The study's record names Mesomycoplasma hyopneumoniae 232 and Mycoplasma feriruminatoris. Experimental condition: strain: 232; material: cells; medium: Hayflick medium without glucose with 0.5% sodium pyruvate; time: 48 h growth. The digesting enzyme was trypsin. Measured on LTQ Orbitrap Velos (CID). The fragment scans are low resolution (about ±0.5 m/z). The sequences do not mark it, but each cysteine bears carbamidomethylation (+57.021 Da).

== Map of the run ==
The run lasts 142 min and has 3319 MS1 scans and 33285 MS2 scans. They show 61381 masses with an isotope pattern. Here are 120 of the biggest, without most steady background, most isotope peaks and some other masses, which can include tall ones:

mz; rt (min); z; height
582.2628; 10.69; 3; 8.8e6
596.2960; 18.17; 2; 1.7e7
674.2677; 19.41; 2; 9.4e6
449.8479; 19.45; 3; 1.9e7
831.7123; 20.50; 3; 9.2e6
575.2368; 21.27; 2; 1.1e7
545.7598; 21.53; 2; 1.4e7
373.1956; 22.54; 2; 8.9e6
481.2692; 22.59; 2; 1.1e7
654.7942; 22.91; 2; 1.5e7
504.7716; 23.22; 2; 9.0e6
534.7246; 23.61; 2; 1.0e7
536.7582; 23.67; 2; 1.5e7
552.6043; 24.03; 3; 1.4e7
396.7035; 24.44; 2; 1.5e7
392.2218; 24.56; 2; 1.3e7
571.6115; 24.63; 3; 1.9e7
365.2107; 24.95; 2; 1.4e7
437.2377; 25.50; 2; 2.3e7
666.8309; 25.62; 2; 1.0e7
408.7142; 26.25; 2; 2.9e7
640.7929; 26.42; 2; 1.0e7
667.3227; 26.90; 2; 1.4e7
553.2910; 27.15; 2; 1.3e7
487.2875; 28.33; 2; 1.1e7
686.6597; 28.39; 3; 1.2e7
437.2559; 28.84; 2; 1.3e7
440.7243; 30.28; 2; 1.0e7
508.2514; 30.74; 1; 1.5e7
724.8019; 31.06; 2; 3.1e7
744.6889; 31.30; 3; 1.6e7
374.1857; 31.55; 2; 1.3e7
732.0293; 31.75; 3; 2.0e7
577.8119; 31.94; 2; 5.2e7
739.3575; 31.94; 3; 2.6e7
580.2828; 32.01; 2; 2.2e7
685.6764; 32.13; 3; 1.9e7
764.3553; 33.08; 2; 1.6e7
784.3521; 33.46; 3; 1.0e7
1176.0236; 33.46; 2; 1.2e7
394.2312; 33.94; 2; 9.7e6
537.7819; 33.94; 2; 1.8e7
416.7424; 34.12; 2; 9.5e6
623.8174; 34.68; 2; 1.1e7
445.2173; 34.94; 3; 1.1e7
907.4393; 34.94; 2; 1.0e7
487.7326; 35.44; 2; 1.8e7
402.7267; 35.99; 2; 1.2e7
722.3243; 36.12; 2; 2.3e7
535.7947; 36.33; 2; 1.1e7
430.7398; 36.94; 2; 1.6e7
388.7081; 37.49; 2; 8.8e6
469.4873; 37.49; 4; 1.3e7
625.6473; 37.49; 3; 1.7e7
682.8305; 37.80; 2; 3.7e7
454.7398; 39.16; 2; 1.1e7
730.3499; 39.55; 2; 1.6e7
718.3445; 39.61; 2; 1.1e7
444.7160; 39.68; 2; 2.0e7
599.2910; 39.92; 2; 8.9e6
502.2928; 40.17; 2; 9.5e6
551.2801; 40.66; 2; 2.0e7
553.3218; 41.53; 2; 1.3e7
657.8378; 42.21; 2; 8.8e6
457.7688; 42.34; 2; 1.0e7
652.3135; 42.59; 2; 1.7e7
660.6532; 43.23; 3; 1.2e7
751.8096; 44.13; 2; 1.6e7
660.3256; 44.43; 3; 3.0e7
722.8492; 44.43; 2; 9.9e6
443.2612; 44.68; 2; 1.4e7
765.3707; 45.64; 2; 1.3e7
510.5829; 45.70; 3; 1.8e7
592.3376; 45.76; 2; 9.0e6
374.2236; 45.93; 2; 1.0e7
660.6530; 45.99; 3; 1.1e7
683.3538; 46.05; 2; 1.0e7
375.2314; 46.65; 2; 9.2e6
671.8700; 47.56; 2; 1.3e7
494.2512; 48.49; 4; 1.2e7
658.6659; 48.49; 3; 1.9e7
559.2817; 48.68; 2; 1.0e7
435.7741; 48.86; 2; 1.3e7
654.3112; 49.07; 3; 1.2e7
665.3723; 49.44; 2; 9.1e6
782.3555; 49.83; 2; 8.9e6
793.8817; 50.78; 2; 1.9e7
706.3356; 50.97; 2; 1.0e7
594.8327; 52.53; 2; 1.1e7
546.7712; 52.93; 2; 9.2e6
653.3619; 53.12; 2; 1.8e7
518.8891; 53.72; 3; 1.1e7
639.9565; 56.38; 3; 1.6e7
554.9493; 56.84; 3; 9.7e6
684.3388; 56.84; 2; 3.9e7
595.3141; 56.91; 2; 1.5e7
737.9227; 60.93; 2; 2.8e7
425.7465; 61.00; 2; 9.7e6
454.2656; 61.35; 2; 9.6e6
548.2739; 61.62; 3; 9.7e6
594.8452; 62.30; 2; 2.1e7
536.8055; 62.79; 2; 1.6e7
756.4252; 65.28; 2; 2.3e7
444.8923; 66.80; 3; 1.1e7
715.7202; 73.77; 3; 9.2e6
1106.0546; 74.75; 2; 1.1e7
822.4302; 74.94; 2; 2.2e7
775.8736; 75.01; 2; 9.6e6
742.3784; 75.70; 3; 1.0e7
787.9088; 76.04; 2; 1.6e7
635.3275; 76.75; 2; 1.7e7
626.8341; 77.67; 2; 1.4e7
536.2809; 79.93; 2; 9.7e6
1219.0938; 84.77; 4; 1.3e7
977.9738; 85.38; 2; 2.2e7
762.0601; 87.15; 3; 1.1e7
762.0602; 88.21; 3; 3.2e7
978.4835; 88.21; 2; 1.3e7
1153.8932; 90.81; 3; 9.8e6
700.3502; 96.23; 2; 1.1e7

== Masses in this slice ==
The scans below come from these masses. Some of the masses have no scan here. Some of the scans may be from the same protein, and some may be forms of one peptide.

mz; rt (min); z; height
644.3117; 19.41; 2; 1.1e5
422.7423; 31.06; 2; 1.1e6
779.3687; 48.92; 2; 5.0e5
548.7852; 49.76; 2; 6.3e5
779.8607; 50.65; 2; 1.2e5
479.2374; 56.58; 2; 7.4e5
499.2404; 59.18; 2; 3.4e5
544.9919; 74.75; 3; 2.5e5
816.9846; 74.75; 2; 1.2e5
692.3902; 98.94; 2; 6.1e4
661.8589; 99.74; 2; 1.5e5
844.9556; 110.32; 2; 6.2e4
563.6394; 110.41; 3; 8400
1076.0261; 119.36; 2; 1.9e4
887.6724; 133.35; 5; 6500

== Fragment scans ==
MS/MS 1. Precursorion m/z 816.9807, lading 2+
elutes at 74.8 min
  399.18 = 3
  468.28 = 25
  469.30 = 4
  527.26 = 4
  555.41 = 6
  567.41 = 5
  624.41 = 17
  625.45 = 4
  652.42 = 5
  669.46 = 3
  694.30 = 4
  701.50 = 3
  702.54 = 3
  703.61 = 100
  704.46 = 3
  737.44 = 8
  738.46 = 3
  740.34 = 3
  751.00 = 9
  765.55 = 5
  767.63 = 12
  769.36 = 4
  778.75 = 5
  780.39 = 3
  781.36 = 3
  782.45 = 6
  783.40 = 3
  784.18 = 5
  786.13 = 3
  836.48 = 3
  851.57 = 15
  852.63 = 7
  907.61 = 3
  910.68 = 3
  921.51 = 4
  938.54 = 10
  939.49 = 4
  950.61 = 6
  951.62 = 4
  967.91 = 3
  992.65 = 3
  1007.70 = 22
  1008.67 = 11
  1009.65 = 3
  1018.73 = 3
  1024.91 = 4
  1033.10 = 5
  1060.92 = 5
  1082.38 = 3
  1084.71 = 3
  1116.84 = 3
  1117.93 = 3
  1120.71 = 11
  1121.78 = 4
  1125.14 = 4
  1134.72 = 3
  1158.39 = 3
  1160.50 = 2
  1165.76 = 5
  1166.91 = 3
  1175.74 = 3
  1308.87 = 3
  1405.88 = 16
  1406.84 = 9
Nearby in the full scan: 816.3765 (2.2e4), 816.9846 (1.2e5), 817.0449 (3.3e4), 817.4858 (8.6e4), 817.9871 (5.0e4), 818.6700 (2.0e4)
Suggested sequence: VKPGMLGVNIGVPVPR
Match probability: 0.90
Protein: methylmalonate-semialdehyde dehydrogenase (CoA acylating) (mmsA, Q601P8, Mesomycoplasma hyopneumoniae)
Labelled peaks:
468.28,y4
469.30,y4 iso1
567.41,y5
624.41,y6
625.45,y6 iso1
703.61,y14(2+)
737.44,y7
738.46,y7 iso1
765.55,b8-17
767.63,y15(2+)
782.45,b8
783.40,b8 iso1
851.57,y8
852.63,y8 iso1
950.61,y9
951.62,y9 iso1
992.65,b10-17
1007.70,y10
1008.67,y10 iso1
1009.65,b10
1120.71,y11
1121.78,y11 iso1
1165.76,b12
1166.91,b12 iso1
1308.87,y13
1405.88,y14
1406.84,y14 iso1

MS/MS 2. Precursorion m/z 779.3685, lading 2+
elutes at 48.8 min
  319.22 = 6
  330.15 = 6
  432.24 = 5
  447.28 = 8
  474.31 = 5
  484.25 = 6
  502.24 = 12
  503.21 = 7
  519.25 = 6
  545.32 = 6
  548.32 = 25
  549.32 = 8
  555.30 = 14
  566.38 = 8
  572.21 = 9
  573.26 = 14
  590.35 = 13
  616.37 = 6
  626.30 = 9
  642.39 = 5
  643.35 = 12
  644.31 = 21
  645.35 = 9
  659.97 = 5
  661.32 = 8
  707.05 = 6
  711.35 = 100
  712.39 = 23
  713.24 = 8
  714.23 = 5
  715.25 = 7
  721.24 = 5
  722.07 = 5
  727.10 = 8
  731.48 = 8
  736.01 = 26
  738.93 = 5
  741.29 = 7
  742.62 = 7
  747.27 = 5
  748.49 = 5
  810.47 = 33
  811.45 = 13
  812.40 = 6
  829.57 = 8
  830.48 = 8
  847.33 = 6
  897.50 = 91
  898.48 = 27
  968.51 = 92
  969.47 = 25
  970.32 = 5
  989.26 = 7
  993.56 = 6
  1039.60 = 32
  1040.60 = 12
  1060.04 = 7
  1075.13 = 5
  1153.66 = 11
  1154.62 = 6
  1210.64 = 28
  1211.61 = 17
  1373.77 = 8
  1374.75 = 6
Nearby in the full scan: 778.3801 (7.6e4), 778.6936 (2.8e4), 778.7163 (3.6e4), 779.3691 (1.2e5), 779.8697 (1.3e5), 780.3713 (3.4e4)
Suggested sequence: SPYGNAASVYTQSGR
Match probability: 0.99
Protein: methylmalonate-semialdehyde dehydrogenase (CoA acylating) (mmsA, Q601P8, Mesomycoplasma hyopneumoniae)
Labelled peaks:
319.22,y3
330.15,b3-18
447.28,y4
502.24,b5-17
519.25,b5
548.32,y5
549.32,y5 iso1
572.21,b6-18
573.26,b6-17
590.35,b6
643.35,b7-18
644.31,b7-17
645.35,b7-17 iso1
661.32,b7
711.35,y6
712.39,y6 iso1
727.10,y14-18(2+)
731.48,b8-17
736.01,y14(2+)
810.47,y7
811.45,y7 iso1
829.57,b9-18
830.48,b9-17
847.33,b9
897.50,y8
898.48,y8 iso1
968.51,y9
969.47,y9 iso1
993.56,b10-17
1039.60,y10
1040.60,y10 iso1
1153.66,y11
1154.62,y11 iso1
1210.64,y12
1211.61,y12 iso1
1373.77,y13
1374.75,y13 iso1

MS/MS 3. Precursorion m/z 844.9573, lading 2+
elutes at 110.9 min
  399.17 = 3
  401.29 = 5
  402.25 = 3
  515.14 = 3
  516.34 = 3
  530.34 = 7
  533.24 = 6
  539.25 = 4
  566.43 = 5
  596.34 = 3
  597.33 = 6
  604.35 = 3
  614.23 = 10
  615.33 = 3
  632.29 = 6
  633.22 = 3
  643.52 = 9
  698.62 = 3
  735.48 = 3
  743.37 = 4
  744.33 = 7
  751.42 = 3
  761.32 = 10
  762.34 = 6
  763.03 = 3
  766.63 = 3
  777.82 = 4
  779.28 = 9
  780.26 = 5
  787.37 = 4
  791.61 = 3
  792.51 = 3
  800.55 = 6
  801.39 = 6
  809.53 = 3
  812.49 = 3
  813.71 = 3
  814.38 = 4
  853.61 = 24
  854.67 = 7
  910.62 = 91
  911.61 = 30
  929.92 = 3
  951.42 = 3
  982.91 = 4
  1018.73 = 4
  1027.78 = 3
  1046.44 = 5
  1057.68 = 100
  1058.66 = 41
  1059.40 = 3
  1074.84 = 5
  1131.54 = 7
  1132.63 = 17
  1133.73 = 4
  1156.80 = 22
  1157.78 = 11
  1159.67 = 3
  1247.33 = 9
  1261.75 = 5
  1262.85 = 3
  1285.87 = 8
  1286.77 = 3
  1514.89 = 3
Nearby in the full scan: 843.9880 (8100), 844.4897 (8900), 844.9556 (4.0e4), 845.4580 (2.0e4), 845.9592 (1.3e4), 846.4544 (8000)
Suggested sequence: MGSQEVFGPILEIIR
Match probability: 0.99
Protein: methylmalonate-semialdehyde dehydrogenase (CoA acylating) (mmsA, Q601P8, Mesomycoplasma hyopneumoniae)
Labelled peaks:
401.29,y3
515.14,b5-18
530.34,y4
533.24,b5
604.35,a6
614.23,b6-18
632.29,b6
633.22,b6 iso1
643.52,y5 or y11(2+)
761.32,b7-18
779.28,b7 or y14(2+)
853.61,y7
854.67,y7 iso1
910.62,y8
911.61,y8 iso1
1046.44,b10
1057.68,y9
1058.66,y9 iso1
1156.80,y10
1157.78,y10 iso1
1159.67,b11
1285.87,y11
1286.77,y11 iso1
1514.89,b14

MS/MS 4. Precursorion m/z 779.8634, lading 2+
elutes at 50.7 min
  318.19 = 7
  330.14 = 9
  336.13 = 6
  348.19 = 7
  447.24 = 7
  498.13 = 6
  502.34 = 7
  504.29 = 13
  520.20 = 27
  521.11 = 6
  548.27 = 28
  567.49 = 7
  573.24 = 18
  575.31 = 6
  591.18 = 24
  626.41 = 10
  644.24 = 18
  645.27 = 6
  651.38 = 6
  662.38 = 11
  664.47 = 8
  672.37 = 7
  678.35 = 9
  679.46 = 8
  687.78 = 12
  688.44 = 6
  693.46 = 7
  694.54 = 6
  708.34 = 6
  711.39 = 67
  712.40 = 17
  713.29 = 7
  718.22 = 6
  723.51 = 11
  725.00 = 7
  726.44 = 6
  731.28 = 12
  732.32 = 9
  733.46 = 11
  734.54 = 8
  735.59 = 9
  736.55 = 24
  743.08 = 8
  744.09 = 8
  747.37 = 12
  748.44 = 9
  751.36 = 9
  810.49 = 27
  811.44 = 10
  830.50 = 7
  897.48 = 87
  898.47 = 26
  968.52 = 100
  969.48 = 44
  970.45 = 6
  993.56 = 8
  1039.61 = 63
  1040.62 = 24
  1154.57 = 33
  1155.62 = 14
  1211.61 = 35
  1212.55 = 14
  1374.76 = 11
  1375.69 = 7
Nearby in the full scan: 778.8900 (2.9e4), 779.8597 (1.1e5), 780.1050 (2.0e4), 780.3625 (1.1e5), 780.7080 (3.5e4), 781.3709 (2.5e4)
Relative to scan 2, the neutral mass is about 0.99 Da heavier. The peaks in common include scan 2's y4, y5, y6, y7, y8, y9 and y10.
Suggested sequence: SPYGN[Deamidated]AASVYTQSGR
Match probability: 0.99
Protein: methylmalonate-semialdehyde dehydrogenase (CoA acylating) (mmsA, Q601P8, Mesomycoplasma hyopneumoniae)
Labelled peaks:
330.14,b3-18
348.19,b3
447.24,y4
502.34,b5-18
520.20,b5
521.11,b5 iso1
548.27,y5
573.24,b6-18
591.18,b6
644.24,b7-18
662.38,b7
687.78,y13(2+)
693.46,y6-18
711.39,y6
712.40,y6 iso1
731.28,b8-18
736.55,y14(2+)
810.49,y7
811.44,y7 iso1
830.50,b9-18
897.48,y8
898.47,y8 iso1
968.52,y9
969.48,y9 iso1
993.56,b10-18
1039.61,y10
1040.62,y10 iso1
1154.57,y11
1155.62,y11 iso1
1211.61,y12
1212.55,y12 iso1
1374.76,y13
1375.69,y13 iso1

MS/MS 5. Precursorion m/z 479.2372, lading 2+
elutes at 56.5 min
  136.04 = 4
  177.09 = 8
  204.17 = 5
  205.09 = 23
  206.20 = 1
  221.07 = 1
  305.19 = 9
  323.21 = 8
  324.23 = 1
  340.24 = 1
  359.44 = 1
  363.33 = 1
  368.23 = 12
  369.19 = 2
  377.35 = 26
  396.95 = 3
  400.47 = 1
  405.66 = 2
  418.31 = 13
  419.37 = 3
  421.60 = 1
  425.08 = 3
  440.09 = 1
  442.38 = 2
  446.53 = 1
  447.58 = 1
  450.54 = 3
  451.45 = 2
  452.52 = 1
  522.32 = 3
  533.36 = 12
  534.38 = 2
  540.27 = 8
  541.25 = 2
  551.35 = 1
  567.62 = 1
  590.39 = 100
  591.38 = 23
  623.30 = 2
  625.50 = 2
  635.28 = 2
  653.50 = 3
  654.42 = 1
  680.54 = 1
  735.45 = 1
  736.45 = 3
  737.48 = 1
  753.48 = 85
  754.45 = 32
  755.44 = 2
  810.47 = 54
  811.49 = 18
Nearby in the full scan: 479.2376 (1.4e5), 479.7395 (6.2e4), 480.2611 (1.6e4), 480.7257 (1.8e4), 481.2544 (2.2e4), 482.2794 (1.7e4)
Suggested sequence: FGYGDITGK
Match probability: 0.99
Protein: methylmalonate-semialdehyde dehydrogenase (CoA acylating) (mmsA, Q601P8, Mesomycoplasma hyopneumoniae)
Labelled peaks:
136.04,immonium Y
177.09,a2
204.17,y2
205.09,b2
305.19,y3
368.23,b3
369.19,b3 iso1
377.35,y7(2+)
396.95,y8-18(2+)
418.31,y4
419.37,y4 iso1
522.32,b5-18
533.36,y5
534.38,y5 iso1
540.27,b5
541.25,b5 iso1
590.39,y6
591.38,y6 iso1
653.50,b6
654.42,b6 iso1
753.48,y7
810.47,y8

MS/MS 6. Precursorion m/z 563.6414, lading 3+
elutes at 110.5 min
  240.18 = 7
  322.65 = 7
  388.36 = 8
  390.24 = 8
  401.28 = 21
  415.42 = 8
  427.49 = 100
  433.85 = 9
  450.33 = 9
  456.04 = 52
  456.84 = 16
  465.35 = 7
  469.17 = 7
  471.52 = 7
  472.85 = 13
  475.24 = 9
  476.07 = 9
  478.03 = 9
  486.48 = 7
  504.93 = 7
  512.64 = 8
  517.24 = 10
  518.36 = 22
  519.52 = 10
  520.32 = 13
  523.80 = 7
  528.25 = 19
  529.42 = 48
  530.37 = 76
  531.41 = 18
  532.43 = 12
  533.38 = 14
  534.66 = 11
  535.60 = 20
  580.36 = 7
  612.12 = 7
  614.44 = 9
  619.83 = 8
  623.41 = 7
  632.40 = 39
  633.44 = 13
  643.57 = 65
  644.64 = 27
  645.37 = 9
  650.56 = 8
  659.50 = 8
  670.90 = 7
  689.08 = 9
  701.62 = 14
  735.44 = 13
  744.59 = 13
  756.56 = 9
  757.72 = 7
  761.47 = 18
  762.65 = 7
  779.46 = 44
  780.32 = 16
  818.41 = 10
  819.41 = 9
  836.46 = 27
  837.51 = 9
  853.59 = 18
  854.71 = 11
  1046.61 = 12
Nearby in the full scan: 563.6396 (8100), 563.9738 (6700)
The same neutral mass as scan 3, in a different charge state and at about the same time. Recurring here: that scan's b5, b6, b10, y3, y4 and y7.
Suggested sequence: MGSQEVFGPILEIIR
Match probability: 0.99
Protein: methylmalonate-semialdehyde dehydrogenase (CoA acylating) (mmsA, Q601P8, Mesomycoplasma hyopneumoniae)
Labelled peaks:
322.65,y5(2+)
390.24,b7(2+)
401.28,y3
427.49,y7(2+)
456.04,y8(2+)
523.80,b10(2+)
529.42,y9(2+)
530.37,y4
531.41,y4 iso1
533.38,b5
580.36,b11(2+)
614.44,b6-18
632.40,b6
633.44,b6 iso1
643.57,y5 or y11(2+)
701.62,b13(2+)
756.56,y6
761.47,b7-18
762.65,b7-18 iso1
779.46,b7 or y14(2+)
818.41,b8-18
836.46,b8
837.51,b8 iso1
853.59,y7
854.71,y7 iso1
1046.61,b10

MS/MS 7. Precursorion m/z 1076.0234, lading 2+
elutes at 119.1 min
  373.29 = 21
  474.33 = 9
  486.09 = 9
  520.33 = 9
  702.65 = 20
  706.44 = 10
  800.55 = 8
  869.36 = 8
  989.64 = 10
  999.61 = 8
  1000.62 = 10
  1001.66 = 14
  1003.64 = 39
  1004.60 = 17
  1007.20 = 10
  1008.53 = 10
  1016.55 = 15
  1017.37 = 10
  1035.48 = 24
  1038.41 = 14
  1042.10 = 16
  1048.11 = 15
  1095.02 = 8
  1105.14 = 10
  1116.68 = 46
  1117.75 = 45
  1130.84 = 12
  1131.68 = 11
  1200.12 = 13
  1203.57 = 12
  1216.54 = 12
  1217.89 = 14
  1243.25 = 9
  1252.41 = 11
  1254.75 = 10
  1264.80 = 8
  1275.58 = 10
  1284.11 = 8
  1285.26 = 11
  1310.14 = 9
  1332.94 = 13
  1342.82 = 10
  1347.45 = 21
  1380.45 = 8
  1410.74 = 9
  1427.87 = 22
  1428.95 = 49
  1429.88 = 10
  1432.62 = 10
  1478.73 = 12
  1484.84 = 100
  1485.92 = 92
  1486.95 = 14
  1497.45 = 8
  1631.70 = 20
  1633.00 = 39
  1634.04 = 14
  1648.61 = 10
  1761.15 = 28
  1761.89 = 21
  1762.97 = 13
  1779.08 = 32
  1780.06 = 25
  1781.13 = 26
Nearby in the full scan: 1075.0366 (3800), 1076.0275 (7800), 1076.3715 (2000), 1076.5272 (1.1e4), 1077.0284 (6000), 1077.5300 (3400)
Suggested sequence: EGFWFGPTIIDWSEIPEK
Match probability: 0.90
Protein: methylmalonate-semialdehyde dehydrogenase (CoA acylating) (mmsA, Q601P8, Mesomycoplasma hyopneumoniae)
Labelled peaks:
373.29,y3
520.33,b4
702.65,y6
706.44,b6-18
1003.64,y8
1004.60,y8 iso1
1035.48,b9
1116.68,y9
1410.74,y12-17
1427.87,y12
1484.84,y13
1485.92,y13 iso1
1631.70,y14
1779.08,b15
1780.06,b15 iso1

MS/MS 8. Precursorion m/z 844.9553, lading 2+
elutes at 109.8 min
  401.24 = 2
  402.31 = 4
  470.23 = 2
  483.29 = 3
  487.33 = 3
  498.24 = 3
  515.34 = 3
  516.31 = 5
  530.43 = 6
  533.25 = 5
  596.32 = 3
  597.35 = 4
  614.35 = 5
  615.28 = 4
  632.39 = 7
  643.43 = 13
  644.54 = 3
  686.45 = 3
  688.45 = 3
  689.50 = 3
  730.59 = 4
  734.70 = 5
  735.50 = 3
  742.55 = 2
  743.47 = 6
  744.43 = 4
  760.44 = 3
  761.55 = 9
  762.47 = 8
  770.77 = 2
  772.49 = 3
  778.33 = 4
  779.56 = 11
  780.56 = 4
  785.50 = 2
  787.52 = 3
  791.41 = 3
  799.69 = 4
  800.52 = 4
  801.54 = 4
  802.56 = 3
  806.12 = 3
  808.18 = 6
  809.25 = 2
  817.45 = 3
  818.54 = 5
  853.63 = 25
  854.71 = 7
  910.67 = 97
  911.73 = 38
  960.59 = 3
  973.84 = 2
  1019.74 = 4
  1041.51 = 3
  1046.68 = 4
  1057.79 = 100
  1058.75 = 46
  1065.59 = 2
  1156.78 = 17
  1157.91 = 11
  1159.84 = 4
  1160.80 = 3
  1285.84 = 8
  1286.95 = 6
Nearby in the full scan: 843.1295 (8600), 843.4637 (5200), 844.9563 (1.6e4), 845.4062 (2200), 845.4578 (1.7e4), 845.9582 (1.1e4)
The same precursor as scan 3. Shared peaks include scan 3's b6, b10, y4, y7, y8, y9, y10 and y11.
Suggested sequence: MGSQEVFGPILEIIR
Match probability: 0.99
Protein: methylmalonate-semialdehyde dehydrogenase (CoA acylating) (mmsA, Q601P8, Mesomycoplasma hyopneumoniae)
Labelled peaks:
515.34,b5-18
516.31,b5-17
530.43,y4
533.25,b5
614.35,b6-18
632.39,b6
643.43,y5
644.54,y5 iso1
761.55,b7-18
779.56,y14(2+) or b7
853.63,y7
854.71,y7 iso1
910.67,y8
911.73,y8 iso1
1046.68,b10
1057.79,y9
1058.75,y9 iso1
1156.78,y10
1157.91,y10 iso1
1285.84,y11
1286.95,y11 iso1

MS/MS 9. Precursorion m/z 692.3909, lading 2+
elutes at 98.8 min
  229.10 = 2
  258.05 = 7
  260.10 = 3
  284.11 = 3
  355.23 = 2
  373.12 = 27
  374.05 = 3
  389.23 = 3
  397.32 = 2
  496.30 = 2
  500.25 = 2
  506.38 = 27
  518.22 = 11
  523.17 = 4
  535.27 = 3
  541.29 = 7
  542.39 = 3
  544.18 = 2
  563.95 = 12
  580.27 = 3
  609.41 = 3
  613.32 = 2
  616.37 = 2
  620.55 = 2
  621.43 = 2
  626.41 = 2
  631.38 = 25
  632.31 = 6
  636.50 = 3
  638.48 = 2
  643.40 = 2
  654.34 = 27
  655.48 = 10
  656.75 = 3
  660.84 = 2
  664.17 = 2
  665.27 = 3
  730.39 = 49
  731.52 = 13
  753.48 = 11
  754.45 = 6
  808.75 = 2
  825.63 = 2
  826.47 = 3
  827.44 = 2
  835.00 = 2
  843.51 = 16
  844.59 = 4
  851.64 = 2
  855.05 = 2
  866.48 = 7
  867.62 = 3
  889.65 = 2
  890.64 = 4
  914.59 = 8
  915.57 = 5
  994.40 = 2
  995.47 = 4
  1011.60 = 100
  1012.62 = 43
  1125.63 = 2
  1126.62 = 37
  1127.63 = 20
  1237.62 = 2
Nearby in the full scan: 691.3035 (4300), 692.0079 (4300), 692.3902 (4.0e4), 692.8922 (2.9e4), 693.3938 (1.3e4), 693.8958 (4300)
Suggested sequence: SGIDPAIVLEELK
Match probability: 0.99
Protein: Uncharacterized protein (mhp290, Q601B2, Mesomycoplasma hyopneumoniae)
Labelled peaks:
258.05,b3
260.10,y2
355.23,b4-18
373.12,b4
374.05,b4 iso1
389.23,y3
500.25,y4-18
506.38,y9(2+)
518.22,y4
523.17,b6-18
541.29,b6
542.39,b6 iso1
563.95,y10(2+)
613.32,y5-18
626.41,a7
631.38,y5
632.31,y5 iso1
654.34,b7
655.48,b7 iso1
730.39,y6
731.52,y6 iso1
753.48,b8
754.45,b8 iso1
826.47,y7-17
843.51,y7
844.59,y7 iso1
866.48,b9
867.62,b9 iso1
914.59,y8
915.57,y8 iso1
995.47,b10
1011.60,y9
1012.62,y9 iso1
1126.62,y10
1127.63,y10 iso1
1237.62,b12

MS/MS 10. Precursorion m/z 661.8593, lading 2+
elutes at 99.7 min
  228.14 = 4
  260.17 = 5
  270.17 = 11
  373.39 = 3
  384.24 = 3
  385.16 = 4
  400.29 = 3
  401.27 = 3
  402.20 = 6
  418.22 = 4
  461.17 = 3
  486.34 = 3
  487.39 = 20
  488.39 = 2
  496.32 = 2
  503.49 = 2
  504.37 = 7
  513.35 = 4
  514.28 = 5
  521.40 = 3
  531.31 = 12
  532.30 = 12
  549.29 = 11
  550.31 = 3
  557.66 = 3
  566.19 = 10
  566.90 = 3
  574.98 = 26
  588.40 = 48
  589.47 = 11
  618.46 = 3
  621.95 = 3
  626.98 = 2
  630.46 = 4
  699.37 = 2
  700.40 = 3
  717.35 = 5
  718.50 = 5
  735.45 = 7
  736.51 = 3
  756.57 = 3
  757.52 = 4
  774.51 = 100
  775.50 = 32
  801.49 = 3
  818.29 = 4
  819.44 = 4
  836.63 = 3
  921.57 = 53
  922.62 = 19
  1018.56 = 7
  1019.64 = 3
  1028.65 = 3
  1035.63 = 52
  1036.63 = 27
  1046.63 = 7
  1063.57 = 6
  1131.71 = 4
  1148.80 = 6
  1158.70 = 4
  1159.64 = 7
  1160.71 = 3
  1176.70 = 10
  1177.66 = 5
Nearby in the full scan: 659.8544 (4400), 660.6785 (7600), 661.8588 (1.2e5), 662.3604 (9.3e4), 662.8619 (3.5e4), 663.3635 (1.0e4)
Suggested sequence: SSINFWTNLIK
Match probability: 0.99
Protein: methylmalonate-semialdehyde dehydrogenase (CoA acylating) (mmsA, Q601P8, Mesomycoplasma hyopneumoniae)
Labelled peaks:
270.17,b3-18
373.39,y3
384.24,b4-18
385.16,b4-17
402.20,b4
487.39,y4
488.39,y4 iso1
531.31,b5-18
532.30,b5-17
549.29,b5
550.31,b5 iso1
574.98,y9(2+)
588.40,y5
589.47,y5 iso1
618.46,y10(2+)
717.35,b6-18
735.45,b6
736.51,b6 iso1
756.57,y6-18
757.52,y6-17
774.51,y6
775.50,y6 iso1
921.57,y7
922.62,y7 iso1
1018.56,y8-17
1019.64,y8-17 iso1
1035.63,y8
1036.63,y8 iso1
1046.63,b9-17
1063.57,b9
1131.71,y9-17
1148.80,y9
1158.70,b10-18
1159.64,b10-17
1160.71,b10-17 iso1
1176.70,b10
1177.66,b10 iso1

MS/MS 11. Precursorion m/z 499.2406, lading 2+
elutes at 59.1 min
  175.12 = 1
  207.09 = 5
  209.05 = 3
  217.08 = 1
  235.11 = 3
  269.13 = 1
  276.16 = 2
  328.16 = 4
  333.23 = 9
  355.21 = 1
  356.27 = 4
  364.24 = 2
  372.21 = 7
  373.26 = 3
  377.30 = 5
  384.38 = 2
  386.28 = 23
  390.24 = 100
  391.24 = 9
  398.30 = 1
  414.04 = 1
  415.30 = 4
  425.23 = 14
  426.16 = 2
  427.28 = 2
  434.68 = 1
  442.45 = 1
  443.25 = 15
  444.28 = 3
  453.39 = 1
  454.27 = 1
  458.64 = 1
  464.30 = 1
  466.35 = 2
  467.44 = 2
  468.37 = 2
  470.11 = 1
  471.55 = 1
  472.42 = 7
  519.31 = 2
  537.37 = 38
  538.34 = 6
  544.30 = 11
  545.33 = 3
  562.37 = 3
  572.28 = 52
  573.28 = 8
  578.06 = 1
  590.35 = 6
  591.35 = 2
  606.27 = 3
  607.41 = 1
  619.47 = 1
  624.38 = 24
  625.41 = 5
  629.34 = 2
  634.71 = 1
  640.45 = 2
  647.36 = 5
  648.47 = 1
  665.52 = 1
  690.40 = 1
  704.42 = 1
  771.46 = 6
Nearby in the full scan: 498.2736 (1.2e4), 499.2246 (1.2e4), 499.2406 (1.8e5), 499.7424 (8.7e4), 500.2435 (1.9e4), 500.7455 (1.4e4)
Suggested sequence: EPFSFGGTR
Match probability: 0.99
Protein: methylmalonate-semialdehyde dehydrogenase (CoA acylating) (mmsA, Q601P8, Mesomycoplasma hyopneumoniae)
Labelled peaks:
209.05,b2-18
276.16,y2
333.23,y3
356.27,b3-18
372.21,y4-18
386.28,y7(2+)
390.24,y4
391.24,y4 iso1
443.25,b4-18
444.28,b4-18 iso1
537.37,y5
538.34,y5 iso1
590.35,b5-18
591.35,b5-18 iso1
606.27,y6-18
607.41,y6-18 iso1
624.38,y6
625.41,y6 iso1
647.36,b6-18
648.47,b6-18 iso1
771.46,y7

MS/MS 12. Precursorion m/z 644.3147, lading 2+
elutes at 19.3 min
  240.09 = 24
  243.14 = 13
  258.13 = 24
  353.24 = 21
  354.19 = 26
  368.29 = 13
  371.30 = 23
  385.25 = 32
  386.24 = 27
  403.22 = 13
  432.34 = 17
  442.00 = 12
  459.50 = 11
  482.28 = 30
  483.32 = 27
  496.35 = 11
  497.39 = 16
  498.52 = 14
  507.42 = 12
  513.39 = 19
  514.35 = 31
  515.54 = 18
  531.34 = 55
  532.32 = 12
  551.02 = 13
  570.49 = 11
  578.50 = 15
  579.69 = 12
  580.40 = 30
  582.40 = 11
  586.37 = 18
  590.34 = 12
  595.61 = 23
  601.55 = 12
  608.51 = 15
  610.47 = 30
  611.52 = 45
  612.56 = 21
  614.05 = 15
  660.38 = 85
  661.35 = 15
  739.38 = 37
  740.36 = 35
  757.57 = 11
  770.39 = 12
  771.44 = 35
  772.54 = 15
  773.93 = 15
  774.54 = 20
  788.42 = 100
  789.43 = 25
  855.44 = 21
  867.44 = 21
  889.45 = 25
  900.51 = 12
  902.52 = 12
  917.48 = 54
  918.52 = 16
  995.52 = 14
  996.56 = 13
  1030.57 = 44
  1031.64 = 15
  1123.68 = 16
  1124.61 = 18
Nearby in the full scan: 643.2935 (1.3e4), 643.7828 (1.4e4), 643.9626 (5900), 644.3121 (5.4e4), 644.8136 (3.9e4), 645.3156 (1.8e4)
Suggested sequence: QELEQEQQQK
Match probability: 0.99
Protein: Uncharacterized protein (mhp290, Q601B2, Mesomycoplasma hyopneumoniae)
Labelled peaks:
240.09,b2-18
258.13,b2
353.24,b3-18
354.19,b3-17
371.30,b3
385.25,y3-18
403.22,y3
459.50,y7(2+)
482.28,b4-18
513.39,y4-18
514.35,y4-17
531.34,y4
532.32,y4 iso1
580.40,y9(2+)
660.38,y5
661.35,y5 iso1
739.38,b6-18
770.39,y6-18
771.44,y6-17
772.54,y6-17 iso1
788.42,y6
789.43,y6 iso1
867.44,b7-18
917.48,y7
918.52,y7 iso1
995.52,b8-18
1030.57,y8
1031.64,y8 iso1
1124.61,b9-17

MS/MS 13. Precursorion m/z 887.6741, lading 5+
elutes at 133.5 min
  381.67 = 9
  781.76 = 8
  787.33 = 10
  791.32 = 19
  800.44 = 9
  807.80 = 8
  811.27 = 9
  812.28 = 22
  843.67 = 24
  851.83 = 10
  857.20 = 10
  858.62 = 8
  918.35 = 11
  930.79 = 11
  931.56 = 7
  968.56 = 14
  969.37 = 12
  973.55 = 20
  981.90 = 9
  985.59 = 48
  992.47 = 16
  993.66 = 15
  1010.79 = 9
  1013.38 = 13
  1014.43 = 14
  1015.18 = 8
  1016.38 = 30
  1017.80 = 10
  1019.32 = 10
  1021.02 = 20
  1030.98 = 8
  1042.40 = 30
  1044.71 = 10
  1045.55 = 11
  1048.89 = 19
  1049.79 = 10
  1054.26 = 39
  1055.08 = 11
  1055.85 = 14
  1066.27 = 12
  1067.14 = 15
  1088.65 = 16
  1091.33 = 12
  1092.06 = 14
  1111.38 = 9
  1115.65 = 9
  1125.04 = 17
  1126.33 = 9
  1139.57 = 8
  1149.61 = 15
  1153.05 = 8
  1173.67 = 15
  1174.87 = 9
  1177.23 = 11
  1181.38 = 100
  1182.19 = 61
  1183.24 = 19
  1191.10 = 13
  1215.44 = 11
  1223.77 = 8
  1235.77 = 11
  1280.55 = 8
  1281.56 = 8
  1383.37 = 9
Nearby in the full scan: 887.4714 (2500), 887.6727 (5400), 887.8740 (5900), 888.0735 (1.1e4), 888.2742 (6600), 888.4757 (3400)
Suggested sequence: unknown

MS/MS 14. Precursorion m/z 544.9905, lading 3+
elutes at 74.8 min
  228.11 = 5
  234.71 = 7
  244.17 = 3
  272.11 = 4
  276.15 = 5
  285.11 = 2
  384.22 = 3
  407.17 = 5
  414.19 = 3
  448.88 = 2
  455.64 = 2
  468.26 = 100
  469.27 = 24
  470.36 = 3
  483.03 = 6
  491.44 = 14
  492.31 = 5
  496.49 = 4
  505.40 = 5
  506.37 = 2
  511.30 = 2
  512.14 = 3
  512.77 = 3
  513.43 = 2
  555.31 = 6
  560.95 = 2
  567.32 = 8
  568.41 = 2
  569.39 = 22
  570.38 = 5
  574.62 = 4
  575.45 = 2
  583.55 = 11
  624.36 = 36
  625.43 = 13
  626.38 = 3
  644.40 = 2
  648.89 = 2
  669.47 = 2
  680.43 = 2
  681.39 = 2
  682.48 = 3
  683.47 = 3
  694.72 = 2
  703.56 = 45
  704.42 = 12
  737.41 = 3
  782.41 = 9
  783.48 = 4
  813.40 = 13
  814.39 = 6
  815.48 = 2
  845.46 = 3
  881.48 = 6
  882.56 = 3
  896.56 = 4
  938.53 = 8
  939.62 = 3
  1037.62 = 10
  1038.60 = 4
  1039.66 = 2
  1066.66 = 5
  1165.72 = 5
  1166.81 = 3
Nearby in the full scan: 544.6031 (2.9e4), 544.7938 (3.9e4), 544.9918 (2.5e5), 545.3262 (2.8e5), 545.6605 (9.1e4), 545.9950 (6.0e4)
The same neutral mass as scan 1, in a different charge state and at about the same time. The peaks in common include that scan's b8, b12, y4, y5, y6, y7 and y14(2+).
Suggested sequence: VKPGMLGVNIGVPVPR
Match probability: 0.99
Protein: methylmalonate-semialdehyde dehydrogenase (CoA acylating) (mmsA, Q601P8, Mesomycoplasma hyopneumoniae)
Labelled peaks:
228.11,b2
234.71,y4(2+)
272.11,y2
468.26,y4
469.27,y4 iso1
505.40,b10(2+)
567.32,y5
568.41,y5 iso1
583.55,b12(2+)
624.36,y6
625.43,y6 iso1
703.56,y14(2+)
737.41,y7
782.41,b8
783.48,b8 iso1
896.56,b9
1066.66,b11
1165.72,b12
1166.81,b12 iso1

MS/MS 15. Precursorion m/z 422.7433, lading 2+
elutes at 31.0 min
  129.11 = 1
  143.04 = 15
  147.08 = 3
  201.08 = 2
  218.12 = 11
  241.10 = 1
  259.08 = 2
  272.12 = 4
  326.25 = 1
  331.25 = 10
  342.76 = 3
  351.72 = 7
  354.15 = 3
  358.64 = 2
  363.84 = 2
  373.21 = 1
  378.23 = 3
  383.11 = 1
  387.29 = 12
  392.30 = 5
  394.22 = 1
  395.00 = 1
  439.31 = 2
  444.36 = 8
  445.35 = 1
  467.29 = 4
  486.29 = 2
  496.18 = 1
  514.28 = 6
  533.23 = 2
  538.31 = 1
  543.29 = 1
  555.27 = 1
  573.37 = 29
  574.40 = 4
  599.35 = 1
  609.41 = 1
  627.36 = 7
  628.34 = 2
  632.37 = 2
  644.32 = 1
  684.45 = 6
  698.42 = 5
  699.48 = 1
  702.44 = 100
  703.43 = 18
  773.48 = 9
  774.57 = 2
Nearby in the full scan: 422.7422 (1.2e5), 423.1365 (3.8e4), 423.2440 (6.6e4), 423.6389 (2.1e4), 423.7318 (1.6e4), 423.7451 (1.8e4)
Suggested sequence: AAEEIIAK
Match probability: 0.99
Protein: methylmalonate-semialdehyde dehydrogenase (CoA acylating) (mmsA, Q601P8, Mesomycoplasma hyopneumoniae)
Labelled peaks:
143.04,b2
147.08,y1
218.12,y2
272.12,b3
331.25,y3
342.76,y6-18(2+)
351.72,y6(2+)
378.23,y7-18(2+)
387.29,y7(2+)
444.36,y4
445.35,y4 iso1
514.28,b5
573.37,y5
574.40,y5 iso1
627.36,b6
628.34,b6 iso1
684.45,y6-18
698.42,b7
699.48,b7 iso1
702.44,y6
703.43,y6 iso1
773.48,y7
774.57,y7 iso1

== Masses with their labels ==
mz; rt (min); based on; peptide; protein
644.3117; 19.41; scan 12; QELEQEQQQK; mhp290
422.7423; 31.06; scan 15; AAEEIIAK; mmsA
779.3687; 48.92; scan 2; SPYGNAASVYTQSGR; mmsA
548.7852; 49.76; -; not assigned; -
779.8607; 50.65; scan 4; SPYGN[Deamidated]AASVYTQSGR; mmsA
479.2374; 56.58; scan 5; FGYGDITGK; mmsA
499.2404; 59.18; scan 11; EPFSFGGTR; mmsA
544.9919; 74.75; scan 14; VKPGMLGVNIGVPVPR; mmsA
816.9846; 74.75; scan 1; VKPGMLGVNIGVPVPR; mmsA
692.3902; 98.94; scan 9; SGIDPAIVLEELK; mhp290
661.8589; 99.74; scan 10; SSINFWTNLIK; mmsA
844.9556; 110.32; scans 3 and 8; MGSQEVFGPILEIIR; mmsA
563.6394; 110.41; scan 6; MGSQEVFGPILEIIR; mmsA
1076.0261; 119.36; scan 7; EGFWFGPTIIDWSEIPEK; mmsA
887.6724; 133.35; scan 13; not assigned; -

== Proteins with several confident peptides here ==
- Scans 1, 2, 3, 4, 5, 6, 7, 8, 10, 11, 14 and 15: 8 peptides of methylmalonate-semialdehyde dehydrogenase (CoA acylating) (mmsA, Q601P8, Mesomycoplasma hyopneumoniae). These scans cover residues 358-390, 404-451 and 455-474 of its 489 residues.
- Scans 9 and 12: 2 peptides of Uncharacterized protein (mhp290, Q601B2, Mesomycoplasma hyopneumoniae). These scans cover residues 47-59 and 63-72 of its 84 residues.